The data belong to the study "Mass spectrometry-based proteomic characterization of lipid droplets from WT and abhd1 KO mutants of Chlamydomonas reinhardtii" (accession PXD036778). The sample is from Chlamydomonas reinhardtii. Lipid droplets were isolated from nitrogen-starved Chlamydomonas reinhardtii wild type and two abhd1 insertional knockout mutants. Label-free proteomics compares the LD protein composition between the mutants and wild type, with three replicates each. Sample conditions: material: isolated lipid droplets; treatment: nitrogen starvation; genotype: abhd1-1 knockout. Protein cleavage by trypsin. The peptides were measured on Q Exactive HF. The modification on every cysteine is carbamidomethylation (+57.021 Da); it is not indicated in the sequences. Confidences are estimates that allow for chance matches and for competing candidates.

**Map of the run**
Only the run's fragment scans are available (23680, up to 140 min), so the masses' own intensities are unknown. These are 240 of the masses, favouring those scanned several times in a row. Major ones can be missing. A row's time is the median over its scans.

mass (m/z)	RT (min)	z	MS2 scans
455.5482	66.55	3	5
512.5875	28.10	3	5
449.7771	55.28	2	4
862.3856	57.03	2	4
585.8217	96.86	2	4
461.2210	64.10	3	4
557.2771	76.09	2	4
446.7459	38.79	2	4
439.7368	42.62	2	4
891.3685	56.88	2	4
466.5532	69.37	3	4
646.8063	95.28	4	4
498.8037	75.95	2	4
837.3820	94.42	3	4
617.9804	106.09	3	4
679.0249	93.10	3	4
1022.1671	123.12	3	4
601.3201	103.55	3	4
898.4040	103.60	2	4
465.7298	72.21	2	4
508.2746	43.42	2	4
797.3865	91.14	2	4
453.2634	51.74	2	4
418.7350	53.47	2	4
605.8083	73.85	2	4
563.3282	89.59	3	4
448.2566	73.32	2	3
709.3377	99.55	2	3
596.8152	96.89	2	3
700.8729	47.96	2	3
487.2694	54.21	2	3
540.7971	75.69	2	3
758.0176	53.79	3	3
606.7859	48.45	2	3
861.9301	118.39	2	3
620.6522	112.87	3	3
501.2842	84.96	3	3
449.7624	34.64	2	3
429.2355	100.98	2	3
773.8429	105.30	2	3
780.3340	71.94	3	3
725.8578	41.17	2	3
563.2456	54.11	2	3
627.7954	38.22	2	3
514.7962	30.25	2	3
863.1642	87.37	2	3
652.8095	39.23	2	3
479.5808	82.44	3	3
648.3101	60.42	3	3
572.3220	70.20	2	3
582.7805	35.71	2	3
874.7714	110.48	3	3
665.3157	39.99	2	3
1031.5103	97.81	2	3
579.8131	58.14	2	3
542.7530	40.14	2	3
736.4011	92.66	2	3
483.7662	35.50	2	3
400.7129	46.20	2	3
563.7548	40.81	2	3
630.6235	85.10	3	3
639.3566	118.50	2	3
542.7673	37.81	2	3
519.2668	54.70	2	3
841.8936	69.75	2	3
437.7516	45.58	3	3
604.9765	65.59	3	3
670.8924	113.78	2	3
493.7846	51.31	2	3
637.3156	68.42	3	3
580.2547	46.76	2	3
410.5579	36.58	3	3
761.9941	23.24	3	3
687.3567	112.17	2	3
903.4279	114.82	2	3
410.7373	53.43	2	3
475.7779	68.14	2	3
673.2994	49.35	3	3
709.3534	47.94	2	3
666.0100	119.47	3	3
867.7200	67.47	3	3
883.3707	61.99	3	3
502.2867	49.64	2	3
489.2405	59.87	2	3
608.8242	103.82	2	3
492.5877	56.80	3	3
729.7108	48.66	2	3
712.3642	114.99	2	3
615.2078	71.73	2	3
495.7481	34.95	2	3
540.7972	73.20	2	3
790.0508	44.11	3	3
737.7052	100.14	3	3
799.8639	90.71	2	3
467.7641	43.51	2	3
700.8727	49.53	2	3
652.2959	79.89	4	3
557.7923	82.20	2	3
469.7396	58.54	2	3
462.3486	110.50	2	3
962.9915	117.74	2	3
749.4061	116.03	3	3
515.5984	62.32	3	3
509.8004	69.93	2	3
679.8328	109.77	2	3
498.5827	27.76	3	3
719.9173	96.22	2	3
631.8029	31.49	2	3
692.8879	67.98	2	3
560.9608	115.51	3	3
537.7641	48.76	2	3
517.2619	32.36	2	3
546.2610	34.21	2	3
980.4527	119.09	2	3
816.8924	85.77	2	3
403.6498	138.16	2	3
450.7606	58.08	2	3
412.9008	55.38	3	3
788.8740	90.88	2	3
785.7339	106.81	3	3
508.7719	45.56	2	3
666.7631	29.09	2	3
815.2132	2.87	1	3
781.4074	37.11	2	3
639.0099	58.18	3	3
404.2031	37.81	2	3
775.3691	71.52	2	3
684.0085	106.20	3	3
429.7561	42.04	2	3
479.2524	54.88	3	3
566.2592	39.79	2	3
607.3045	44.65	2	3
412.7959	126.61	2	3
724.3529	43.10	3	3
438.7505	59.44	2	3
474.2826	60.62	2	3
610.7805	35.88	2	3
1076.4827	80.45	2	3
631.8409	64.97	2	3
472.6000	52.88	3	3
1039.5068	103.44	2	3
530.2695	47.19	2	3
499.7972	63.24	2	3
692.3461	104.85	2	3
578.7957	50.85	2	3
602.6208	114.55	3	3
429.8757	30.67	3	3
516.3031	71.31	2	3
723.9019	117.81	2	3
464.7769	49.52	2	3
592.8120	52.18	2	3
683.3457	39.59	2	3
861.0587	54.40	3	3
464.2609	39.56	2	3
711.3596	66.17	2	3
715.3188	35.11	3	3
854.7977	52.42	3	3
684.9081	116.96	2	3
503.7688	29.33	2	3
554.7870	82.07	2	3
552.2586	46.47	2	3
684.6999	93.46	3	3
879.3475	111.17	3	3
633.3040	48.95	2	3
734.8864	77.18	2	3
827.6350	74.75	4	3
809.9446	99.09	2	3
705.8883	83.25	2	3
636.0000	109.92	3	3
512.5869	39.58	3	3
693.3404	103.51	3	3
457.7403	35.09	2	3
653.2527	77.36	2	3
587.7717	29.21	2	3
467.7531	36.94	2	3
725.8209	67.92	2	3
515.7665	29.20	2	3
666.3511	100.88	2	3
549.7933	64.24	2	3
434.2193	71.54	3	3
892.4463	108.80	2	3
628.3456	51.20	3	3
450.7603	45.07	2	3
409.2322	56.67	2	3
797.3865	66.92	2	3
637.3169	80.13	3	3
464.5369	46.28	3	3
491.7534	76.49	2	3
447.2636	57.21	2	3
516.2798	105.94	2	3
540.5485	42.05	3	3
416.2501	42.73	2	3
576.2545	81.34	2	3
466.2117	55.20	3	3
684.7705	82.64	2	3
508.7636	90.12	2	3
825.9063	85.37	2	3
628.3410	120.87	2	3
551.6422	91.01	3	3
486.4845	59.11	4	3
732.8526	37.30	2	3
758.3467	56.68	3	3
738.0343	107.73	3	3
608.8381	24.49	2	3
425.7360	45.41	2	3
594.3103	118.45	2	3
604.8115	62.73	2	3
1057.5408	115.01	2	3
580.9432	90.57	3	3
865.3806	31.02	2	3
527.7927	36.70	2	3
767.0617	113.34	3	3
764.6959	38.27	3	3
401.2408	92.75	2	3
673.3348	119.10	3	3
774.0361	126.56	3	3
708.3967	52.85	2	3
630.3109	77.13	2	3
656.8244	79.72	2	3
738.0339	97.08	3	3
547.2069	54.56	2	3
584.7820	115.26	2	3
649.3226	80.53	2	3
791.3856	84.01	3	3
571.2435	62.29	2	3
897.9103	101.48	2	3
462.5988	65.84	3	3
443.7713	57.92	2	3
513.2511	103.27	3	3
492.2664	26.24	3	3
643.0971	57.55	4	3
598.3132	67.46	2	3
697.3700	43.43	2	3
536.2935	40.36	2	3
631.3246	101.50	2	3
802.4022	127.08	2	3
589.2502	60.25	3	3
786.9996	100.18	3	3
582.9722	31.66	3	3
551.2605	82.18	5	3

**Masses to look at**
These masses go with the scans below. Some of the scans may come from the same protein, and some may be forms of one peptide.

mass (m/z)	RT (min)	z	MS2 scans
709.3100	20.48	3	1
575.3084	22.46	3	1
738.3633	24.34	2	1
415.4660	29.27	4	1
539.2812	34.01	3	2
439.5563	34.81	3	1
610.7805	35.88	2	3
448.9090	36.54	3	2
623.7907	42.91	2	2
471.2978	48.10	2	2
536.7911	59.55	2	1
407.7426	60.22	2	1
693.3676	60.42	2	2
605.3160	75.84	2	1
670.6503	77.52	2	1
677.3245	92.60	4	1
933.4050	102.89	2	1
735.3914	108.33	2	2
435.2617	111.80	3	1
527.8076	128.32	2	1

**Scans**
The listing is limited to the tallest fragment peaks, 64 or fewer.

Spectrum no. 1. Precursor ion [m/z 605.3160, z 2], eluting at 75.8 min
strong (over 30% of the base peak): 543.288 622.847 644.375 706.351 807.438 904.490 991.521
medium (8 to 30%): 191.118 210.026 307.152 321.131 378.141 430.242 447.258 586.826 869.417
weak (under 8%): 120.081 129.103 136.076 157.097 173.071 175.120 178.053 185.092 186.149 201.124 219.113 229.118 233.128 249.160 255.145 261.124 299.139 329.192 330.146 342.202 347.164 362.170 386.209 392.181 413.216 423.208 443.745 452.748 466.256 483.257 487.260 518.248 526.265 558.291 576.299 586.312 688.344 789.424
What each peak is: 175.120 y1 +R | 329.192 y3 +GP | 430.242 y4 +T | 644.375 y6 +TI | 807.438 y7 +Y | 904.490 y8 +P | 452.748 y8²⁺ | 991.521 y9 +S | 219.113 b2 +AF | 255.145 y2-NH3 | 413.216 y4-NH3 | 789.424 y7-H2O | 443.745 y8-H2O²⁺ | 487.260 y9-H2O²⁺ | 191.118 a2 | 157.097 internal-SP-CO | 185.092 internal-SP | 233.128 internal-PY-CO | 261.124 internal-PY | 362.170 internal-PYT | 120.081 F immonium | 136.076 Y immonium
Candidates:
#1 AFSPYTITGPR | 99%

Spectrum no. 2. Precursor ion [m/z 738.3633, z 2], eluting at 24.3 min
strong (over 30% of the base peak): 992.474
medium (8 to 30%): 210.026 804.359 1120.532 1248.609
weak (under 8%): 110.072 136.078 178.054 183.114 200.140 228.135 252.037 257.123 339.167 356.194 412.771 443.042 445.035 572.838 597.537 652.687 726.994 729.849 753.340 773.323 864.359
What each peak is: 753.340 y9 | 992.474 y12 +PAA | 1120.532 y13 +Q | 1248.609 y14 +Q | 228.135 b2 +QV | 356.194 b3 +Q | 339.167 b3-NH3 | 200.140 a2 | 729.849 parent-NH3²⁺ | 257.123 internal-QQ
Candidates:
#1 QVQQPAAAAAAGGGEK with a sodium ion in place of a proton (+21.982 Da); the site is not settled | 40%

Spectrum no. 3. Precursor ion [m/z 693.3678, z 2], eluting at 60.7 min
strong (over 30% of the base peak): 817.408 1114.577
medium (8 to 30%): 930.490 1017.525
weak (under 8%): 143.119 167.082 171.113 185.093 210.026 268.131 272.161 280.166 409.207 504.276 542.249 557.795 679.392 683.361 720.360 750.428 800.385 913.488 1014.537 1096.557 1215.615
What each peak is: 504.276 y4 | 720.360 y6 +SE | 817.408 y7 +P | 409.207 y7²⁺ | 930.490 y8 +L | 1017.525 y9 +S | 1114.577 y10 +P | 557.795 y10²⁺ | 1215.615 y11 +T | 171.113 b2 +AV | 272.161 b3 +T | 800.385 y7-NH3 | 1096.557 y10-H2O | 143.119 a2 | 167.082 internal-PS-H2O | 185.093 internal-PS | 542.249 internal-PSEEV
Candidates:
#1 AVTPSLPSEEVTR | 99%

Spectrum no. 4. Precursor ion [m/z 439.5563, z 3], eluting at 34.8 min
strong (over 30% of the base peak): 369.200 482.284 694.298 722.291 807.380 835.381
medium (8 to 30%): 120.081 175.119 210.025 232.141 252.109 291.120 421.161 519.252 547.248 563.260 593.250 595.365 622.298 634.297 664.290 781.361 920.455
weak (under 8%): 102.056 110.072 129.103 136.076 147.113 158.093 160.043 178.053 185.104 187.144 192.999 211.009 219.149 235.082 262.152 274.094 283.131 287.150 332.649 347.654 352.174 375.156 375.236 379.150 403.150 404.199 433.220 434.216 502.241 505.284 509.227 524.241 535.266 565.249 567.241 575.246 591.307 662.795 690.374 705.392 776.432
What each peak is: 175.119 y1 +R | 232.141 y2 +G | 369.200 y3 +H | 185.104 y3²⁺ | 482.284 y4 +I | 595.365 y5 +L | 433.220 b3 +FRE | 593.250 b4 +C | 722.291 b5 +E | 835.381 b6 +L | 158.093 y1-NH3 | 352.174 y3-NH3 | 434.216 y7-NH3²⁺ | 287.150 b2-NH3 | 575.246 b4-H2O | 563.260 b9-NH3²⁺ | 694.298 a5 | 807.380 a6 | 102.056 E immonium | 110.072 H immonium | 120.081 F immonium
Candidates:
#1 FRECELIHGR | 99%

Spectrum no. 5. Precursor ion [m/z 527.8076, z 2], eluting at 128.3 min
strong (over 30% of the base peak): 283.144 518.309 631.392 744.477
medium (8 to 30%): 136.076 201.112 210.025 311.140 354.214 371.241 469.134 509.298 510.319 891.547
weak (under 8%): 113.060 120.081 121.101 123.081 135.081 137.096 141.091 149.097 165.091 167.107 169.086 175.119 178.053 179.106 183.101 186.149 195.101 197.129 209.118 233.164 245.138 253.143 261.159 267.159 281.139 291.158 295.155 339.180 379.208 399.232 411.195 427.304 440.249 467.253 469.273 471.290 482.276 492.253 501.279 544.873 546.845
What each peak is: 175.119 y1 +R | 371.241 y3 +PV | 518.309 y4 +F | 631.392 y5 +L | 744.477 y6 +I | 891.547 y7 +F | 311.140 b2 +YF | 354.214 y3-NH3 | 501.279 y4-NH3 | 283.144 a2 | 197.129 internal-PV | 233.164 internal-FI-CO | 261.159 internal-FI | 120.081 F immonium | 136.076 Y immonium
Candidates:
#1 YFILFPVR | 99%

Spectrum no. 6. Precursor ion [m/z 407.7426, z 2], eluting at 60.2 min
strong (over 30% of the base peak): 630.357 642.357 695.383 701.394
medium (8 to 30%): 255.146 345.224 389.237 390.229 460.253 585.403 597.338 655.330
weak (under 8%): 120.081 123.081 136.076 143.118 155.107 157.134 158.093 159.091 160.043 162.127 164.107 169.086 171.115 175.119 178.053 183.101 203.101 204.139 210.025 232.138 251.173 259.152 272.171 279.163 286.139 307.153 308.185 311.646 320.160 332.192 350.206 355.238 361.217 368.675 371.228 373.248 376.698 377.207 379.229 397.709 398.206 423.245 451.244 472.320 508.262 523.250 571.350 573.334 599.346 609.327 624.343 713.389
What each peak is: 175.119 y1 +R | 232.138 y2 +G | 345.224 y3 +L | 460.253 y4 +D | 573.334 y5 +I | 630.357 y6 +G | 701.394 y7 +A | 355.238 b4 | 158.093 y1-NH3 | 157.134 a2 | 286.139 internal-GID
Candidates:
#1 LAGIDLGR | 99%

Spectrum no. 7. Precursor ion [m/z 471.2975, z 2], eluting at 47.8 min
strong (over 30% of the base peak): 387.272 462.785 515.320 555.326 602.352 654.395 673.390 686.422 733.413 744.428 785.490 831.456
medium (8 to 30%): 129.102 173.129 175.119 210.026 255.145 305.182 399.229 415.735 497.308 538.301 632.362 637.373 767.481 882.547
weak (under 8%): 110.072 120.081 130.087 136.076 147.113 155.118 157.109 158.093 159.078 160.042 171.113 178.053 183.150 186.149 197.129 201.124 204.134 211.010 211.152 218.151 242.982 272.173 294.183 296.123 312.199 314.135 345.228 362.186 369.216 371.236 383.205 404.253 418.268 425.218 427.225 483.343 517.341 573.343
What each peak is: 175.119 y1 +R | 387.272 y3 +VL | 573.343 y5 +AD | 686.422 y6 +L | 785.490 y7 +V | 555.326 b5 | 654.395 b6 +V | 767.481 b7 +L | 157.109 y1-H2O | 158.093 y1-NH3 | 538.301 b5-NH3 | 637.373 b6-NH3 | 462.785 parent-NH3²⁺
Candidates:
#1 RVLADVLR | 99%

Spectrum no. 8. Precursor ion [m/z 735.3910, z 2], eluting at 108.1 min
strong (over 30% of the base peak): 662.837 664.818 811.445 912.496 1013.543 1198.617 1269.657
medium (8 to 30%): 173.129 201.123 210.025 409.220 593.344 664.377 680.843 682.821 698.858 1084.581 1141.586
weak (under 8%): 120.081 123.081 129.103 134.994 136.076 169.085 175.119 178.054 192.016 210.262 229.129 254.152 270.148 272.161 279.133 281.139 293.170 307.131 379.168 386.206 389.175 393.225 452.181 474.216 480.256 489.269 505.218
What each peak is: 175.119 y1 +R | 409.220 y3 +YA | 480.256 y4 +A | 593.344 y5 +L | 664.377 y6 +A | 811.445 y7 +F | 912.496 y8 +T | 1013.543 y9 +T | 1084.581 y10 +A | 1198.617 y12 +GG | 1269.657 y13 +A | 201.123 b2 +SL | 272.161 b3 +A | 386.206 b5 +GG | 229.129 y2-NH3 | 254.152 b3-H2O | 173.129 a2 | 120.081 F immonium | 136.076 Y immonium
Candidates:
#1 SLAGGATTFALAYAR | 99%

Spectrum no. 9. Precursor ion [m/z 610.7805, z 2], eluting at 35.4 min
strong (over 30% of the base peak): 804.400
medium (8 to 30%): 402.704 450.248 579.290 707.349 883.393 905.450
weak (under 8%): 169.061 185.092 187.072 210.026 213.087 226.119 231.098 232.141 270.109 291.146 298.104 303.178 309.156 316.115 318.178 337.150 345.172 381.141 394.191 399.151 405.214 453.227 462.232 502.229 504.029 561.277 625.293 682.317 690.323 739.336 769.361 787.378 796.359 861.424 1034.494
What each peak is: 232.141 y2 +GR | 303.178 y3 +A | 450.248 y4 +F | 579.290 y5 +E | 707.349 y6 +Q | 804.400 y7 +P | 402.704 y7²⁺ | 905.450 y8 +T | 453.227 y8²⁺ | 1034.494 y9 +E | 187.072 b2 +EG | 316.115 b3 +E | 561.277 y5-H2O | 690.323 y6-NH3 | 345.172 y6-H2O²⁺ | 787.378 y7-NH3 | 394.191 y7-NH3²⁺ | 169.061 b2-H2O | 298.104 b3-H2O | 399.151 b4-H2O | 213.087 internal-ET-H2O | 226.119 internal-PQ | 231.098 internal-ET | 502.229 internal-PQEF
Candidates:
#1 EGETPQEFAGR | 99%

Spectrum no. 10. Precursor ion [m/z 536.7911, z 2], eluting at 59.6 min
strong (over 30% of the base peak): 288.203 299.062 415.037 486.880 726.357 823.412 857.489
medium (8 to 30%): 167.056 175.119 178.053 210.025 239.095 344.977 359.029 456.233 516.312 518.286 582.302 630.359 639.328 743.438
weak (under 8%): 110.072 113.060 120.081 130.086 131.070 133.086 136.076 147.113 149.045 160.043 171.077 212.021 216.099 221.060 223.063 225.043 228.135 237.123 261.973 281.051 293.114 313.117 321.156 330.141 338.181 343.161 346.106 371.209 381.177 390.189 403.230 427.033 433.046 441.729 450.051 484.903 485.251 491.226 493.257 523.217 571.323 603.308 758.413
What each peak is: 175.119 y1 +R | 288.203 y2 +I | 403.230 y3 +D | 516.312 y4 +L | 630.359 y5 +N | 743.438 y6 +L | 857.489 y7 +N | 216.099 b2 +TN | 330.141 b3 +N | 313.117 b3-NH3 | 343.161 internal-NLD
Candidates:
#1 TNNLNLDIR | 99%

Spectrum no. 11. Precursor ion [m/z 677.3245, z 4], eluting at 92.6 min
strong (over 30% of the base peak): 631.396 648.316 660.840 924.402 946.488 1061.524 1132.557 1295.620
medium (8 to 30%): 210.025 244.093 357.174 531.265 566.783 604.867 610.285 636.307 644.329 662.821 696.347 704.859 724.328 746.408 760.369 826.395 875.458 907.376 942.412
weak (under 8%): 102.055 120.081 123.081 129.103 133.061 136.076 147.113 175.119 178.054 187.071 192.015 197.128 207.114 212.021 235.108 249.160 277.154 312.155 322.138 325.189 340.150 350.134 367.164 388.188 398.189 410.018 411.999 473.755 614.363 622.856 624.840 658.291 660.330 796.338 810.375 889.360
What each peak is: 147.113 y1 +K | 631.396 y5 | 746.408 y6 +D | 875.458 y7 +E | 946.488 y8 +A | 473.755 y8²⁺ | 1061.524 y9 +D | 531.265 y9²⁺ | 1132.557 y10 +A | 566.783 y10²⁺ | 1295.620 y11 +Y | 648.316 y11²⁺ | 704.859 y12²⁺ +L | 826.395 y14²⁺ +DQ | 187.071 b2 +EG | 942.412 b9 | 129.103 y1-H2O | 614.363 y5-NH3 | 696.347 y12-NH3²⁺ | 760.369 y13-NH3²⁺ | 367.164 b4-H2O | 610.285 b6-H2O | 724.328 b7-H2O | 796.338 b8-NH3 | 398.189 b8-H2O²⁺ | 924.402 b9-H2O | 102.055 a1 | 207.114 internal-YA-CO | 235.108 internal-YA | 244.093 internal-DQ | 249.160 internal-LY-CO | 277.154 internal-LY | 350.134 internal-YAD | 357.174 internal-IDQ | 136.076 Y immonium
Candidates:
#1 EGPTKDNAEIDQLYADAEDQRLSK | 99%

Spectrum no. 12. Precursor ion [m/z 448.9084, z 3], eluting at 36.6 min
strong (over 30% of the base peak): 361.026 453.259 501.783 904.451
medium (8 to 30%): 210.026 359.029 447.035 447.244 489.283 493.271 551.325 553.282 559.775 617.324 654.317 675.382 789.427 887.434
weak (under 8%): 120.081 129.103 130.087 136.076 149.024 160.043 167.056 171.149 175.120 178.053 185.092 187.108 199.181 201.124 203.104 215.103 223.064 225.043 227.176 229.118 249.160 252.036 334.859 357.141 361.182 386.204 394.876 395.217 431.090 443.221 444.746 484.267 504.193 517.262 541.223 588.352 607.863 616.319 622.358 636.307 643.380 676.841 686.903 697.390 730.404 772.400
What each peak is: 175.120 y1 +R | 361.182 y3 +AD | 489.283 y4 +K | 588.352 y5 +V | 675.382 y6 +S | 789.427 y7 +N | 395.217 y7²⁺ | 904.451 y8 +D | 559.775 y10²⁺ +DV | 616.319 y11²⁺ +I | 227.176 b2 +II | 772.400 y7-NH3 | 386.204 y7-H2O²⁺ | 887.434 y8-NH3 | 484.267 b9-NH3²⁺ | 199.181 a2
Candidates:
#1 IIDVDNSVKADR | 99%

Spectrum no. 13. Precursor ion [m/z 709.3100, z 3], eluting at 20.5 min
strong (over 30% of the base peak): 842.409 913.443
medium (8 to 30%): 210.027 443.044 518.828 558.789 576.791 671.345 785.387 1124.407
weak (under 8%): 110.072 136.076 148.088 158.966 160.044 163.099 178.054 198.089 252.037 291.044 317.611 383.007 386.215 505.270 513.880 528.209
What each peak is: 386.215 y4 | 671.345 y7 +PTS | 785.387 y9 +GG | 842.409 y10 +G | 913.443 y11 +A | 528.209 b12²⁺ | 1124.407 b13-H2O | 110.072 H immonium
Candidates:
#1 DSSAHEGDGAGASAAGGGPTSPGGR | 90%

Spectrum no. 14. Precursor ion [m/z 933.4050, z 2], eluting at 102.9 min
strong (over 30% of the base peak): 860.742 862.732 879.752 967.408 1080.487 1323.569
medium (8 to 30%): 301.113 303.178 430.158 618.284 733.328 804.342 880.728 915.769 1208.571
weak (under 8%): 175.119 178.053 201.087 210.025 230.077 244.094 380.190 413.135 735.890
What each peak is: 175.119 y1 +R | 303.178 y2 +Q | 618.284 y5 +AED | 804.342 y7 +AD | 967.408 y8 +Y | 1080.487 y9 +L | 1208.571 y10 +Q | 1323.569 y11 +D | 230.077 b2 +DN | 301.113 b3 +A | 430.158 b4 +E | 413.135 b4-NH3 | 201.087 internal-AE | 244.094 internal-DQ
Candidates:
#1 DNAEIDQLYADAEDQR | 90%

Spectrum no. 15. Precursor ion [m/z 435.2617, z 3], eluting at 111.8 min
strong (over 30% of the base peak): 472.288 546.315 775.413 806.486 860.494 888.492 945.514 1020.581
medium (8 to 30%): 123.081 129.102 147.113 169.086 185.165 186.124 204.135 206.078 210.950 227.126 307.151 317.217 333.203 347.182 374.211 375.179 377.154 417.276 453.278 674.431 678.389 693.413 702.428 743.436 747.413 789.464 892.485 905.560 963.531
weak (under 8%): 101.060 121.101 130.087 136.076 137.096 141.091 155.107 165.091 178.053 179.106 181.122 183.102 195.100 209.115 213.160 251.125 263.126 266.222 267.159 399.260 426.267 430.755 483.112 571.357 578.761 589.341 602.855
What each peak is: 147.113 y1 +K | 204.135 y2 +G | 317.217 y3 +L | 693.413 y6 +RGY | 806.486 y7 +L | 905.560 y8 +V | 453.278 y8²⁺ | 1020.581 y9 +D | 546.315 y10²⁺ +A | 602.855 y11²⁺ +L | 213.160 b2 +VL | 129.102 y1-H2O | 130.087 y1-NH3 | 186.124 y2-H2O | 789.464 y7-NH3 | 185.165 a2 | 136.076 Y immonium
Candidates:
#1 VLADVLRGYLGK | 99%

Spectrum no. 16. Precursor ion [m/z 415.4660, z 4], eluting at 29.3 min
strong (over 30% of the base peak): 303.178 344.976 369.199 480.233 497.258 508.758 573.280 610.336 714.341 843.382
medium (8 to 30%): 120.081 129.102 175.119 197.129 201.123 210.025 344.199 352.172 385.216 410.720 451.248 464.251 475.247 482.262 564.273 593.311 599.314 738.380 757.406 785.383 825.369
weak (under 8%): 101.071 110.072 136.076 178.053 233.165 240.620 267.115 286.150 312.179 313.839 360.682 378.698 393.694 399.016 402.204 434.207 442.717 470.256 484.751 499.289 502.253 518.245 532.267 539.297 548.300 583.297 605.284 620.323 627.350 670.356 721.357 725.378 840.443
What each peak is: 175.119 y1 +R | 312.179 y2 +H | 369.199 y3 +G | 497.258 y4 +Q | 610.336 y5 +I | 757.406 y6 +F | 499.289 b4 | 627.350 b5 +Q | 352.172 y3-NH3 | 480.233 y4-NH3 | 240.620 y4-NH3²⁺ | 593.311 y5-NH3 | 840.443 y7-CH4SO | 482.262 b4-NH3 | 738.380 b6-NH3 | 442.717 b7-H2O²⁺ | 573.280 b9-NH3²⁺ | 101.071 a1 | 110.072 H immonium | 120.081 F immonium
Candidates:
#1 QLKEQQM[+15.9949]FIQGHR | 99%

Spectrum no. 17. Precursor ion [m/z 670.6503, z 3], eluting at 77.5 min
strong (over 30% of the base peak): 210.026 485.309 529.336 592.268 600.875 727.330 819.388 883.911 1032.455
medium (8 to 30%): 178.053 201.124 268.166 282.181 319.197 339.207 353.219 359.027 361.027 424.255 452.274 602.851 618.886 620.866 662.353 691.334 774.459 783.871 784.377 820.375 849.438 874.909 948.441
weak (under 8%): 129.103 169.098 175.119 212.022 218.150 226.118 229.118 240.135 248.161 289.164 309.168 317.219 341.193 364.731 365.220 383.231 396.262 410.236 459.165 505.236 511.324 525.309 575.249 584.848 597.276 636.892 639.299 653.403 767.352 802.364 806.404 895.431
What each peak is: no assignments
Candidates: unassigned

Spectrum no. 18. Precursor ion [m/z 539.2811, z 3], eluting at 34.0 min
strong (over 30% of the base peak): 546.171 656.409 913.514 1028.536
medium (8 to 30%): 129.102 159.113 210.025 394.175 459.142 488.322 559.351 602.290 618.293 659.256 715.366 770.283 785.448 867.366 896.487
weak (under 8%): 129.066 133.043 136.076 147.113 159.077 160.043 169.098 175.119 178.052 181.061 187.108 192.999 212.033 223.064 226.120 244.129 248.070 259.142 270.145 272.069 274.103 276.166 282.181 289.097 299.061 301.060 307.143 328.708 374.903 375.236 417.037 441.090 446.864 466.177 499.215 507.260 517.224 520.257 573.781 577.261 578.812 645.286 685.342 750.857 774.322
What each peak is: 175.119 y1 +R | 276.166 y2 +T | 375.236 y3 +V | 488.322 y4 +L | 559.351 y5 +A | 656.409 y6 +P | 328.708 y6²⁺ | 785.448 y7 +E | 913.514 y8 +Q | 1028.536 y9 +D | 578.812 y10²⁺ +K | 715.366 y13²⁺ +SAD | 187.108 b2 +SV | 259.142 y2-NH3 | 896.487 y8-NH3 | 169.098 b2-H2O | 159.113 a2 | 159.077 internal-SA | 244.129 internal-DK | 274.103 internal-SAD | 282.181 internal-PAL
Candidates:
#1 SVSADKDQEPALVTR | 99%

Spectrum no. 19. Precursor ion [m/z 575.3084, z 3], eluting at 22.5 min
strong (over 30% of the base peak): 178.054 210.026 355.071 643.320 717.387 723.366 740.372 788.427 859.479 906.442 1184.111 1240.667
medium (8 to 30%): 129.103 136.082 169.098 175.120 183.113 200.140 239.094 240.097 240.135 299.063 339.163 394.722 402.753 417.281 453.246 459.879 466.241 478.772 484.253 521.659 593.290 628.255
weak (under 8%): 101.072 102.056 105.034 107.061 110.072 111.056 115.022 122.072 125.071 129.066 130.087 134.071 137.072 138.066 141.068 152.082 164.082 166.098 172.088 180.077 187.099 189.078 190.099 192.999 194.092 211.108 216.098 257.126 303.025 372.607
What each peak is: 417.281 y4 | 717.387 y8 | 788.427 y9 +A | 394.722 y9²⁺ | 859.479 y10 +A | 1240.667 y15 | 484.253 b4 | 723.366 b7 +PAA | 129.103 y1-H2O | 130.087 y1-NH3 | 740.372 y17-NH3²⁺ | 211.108 b2-NH3 | 339.163 b3-NH3 | 466.241 b4-H2O | 101.072 a1 | 200.140 a2 | 129.066 internal-AG | 169.098 internal-PA | 240.135 internal-PAA | 257.126 internal-QQ | 453.246 internal-VQQP | 102.056 E immonium
Candidates:
#1 QVQQPAAAAAAGGGEKAAK | 90%

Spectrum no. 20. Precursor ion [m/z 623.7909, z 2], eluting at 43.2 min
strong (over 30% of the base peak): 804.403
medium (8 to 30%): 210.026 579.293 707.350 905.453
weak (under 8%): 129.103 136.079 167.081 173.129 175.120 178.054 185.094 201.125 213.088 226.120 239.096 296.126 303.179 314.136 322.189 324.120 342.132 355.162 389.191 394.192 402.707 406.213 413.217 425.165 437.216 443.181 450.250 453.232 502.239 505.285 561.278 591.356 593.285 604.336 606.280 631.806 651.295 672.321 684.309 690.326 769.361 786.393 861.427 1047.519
Relative to scan 9, the neutral mass is about 26.02 Da heavier. Shared peaks include scan 9's y3, y4, y5, y6, y7, y7²⁺, y8 and y8²⁺. Moved by the same mass: scan 9's b2 to 213.088, b3 to 342.132.
What each peak is: 175.120 y1 +R | 303.179 y3 +AG | 450.250 y4 +F | 579.293 y5 +E | 707.350 y6 +Q | 804.403 y7 +P | 402.707 y7²⁺ | 905.453 y8 +T | 453.232 y8²⁺ | 213.088 b2 +[+26.0157]-EG | 342.132 b3 +E | 443.181 b4 +T | 561.278 y5-H2O | 690.326 y6-NH3 | 786.393 y7-H2O | 394.192 y7-NH3²⁺ | 324.120 b3-H2O | 425.165 b4-H2O | 185.094 a2 | 314.136 a3 | 226.120 internal-PQ | 355.162 internal-PQE
Candidates:
#1 [+26.0157]-EGETPQEFAGR | 85%

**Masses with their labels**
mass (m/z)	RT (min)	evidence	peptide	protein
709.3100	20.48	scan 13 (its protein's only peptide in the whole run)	DSSAHEGDGAGASAAGGGPTSPGGR	C3HC-type domain-containing protein (A0A2K3DEH3) (rests on one peptide)
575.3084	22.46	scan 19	QVQQPAAAAAAGGGEKAAK	Glycerol-3-phosphate acyltransferase (H9CTH0)
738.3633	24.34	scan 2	QVQQPAAAAAAGGGEK, carrying a sodium ion in place of a proton (+21.982 Da) at an undetermined site (only a guess)	Glycerol-3-phosphate acyltransferase (H9CTH0), if the peptide is right
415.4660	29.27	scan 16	QLKEQQM[+15.9949]FIQGHR	Translocon Sec61/SecY plug domain-containing protein (A8IEL6)
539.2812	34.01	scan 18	SVSADKDQEPALVTR	Glycerol-3-phosphate acyltransferase (H9CTH0)
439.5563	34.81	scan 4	FRECELIHGR	Lhcb4
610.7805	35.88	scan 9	EGETPQEFAGR	Glycerol-3-phosphate acyltransferase (H9CTH0)
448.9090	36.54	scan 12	IIDVDNSVKADR	Translocon Sec61/SecY plug domain-containing protein (A8IEL6)
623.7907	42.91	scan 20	[+26.0157]-EGETPQEFAGR	Glycerol-3-phosphate acyltransferase (H9CTH0)
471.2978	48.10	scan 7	RVLADVLR	Glycerol-3-phosphate acyltransferase (H9CTH0)
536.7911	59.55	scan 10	TNNLNLDIR	Pherophorin domain-containing protein (A0A2K3DT09)
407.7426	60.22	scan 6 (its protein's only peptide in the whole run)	LAGIDLGR	glutamate synthase (NADH) (A0A2K3D151) (rests on one peptide)
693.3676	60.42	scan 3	AVTPSLPSEEVTR	Uncharacterized protein (A8J8I4)
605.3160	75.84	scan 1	AFSPYTITGPR	Translocon Sec61/SecY plug domain-containing protein (A8IEL6)
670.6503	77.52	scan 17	no label	-
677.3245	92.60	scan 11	EGPTKDNAEIDQLYADAEDQRLSK	Glycerol-3-phosphate acyltransferase (H9CTH0)
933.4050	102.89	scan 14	DNAEIDQLYADAEDQR	Glycerol-3-phosphate acyltransferase (H9CTH0)
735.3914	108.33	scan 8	SLAGGATTFALAYAR	Uncharacterized protein (A8HPF4)
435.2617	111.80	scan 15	VLADVLRGYLGK	Glycerol-3-phosphate acyltransferase (H9CTH0)
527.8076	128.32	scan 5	YFILFPVR	Glycerol-3-phosphate acyltransferase (H9CTH0)

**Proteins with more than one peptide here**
- Scans 1, 12 and 16: 3 peptides of Translocon Sec61/SecY plug domain-containing protein (CHLRE_03g171350v5, A8IEL6). These scans cover residues 100-111, 197-207 and 394-406 of its 476 residues.
- Scans 5, 7, 9, 11, 14, 15, 18, 19 and 20: 8 peptides of Glycerol-3-phosphate acyltransferase (CHLRE_06g273250v5, H9CTH0). These scans cover residues 33-71, 127-134, 351-361 and 399-430 of its 456 residues. Scan 2 may belong here too.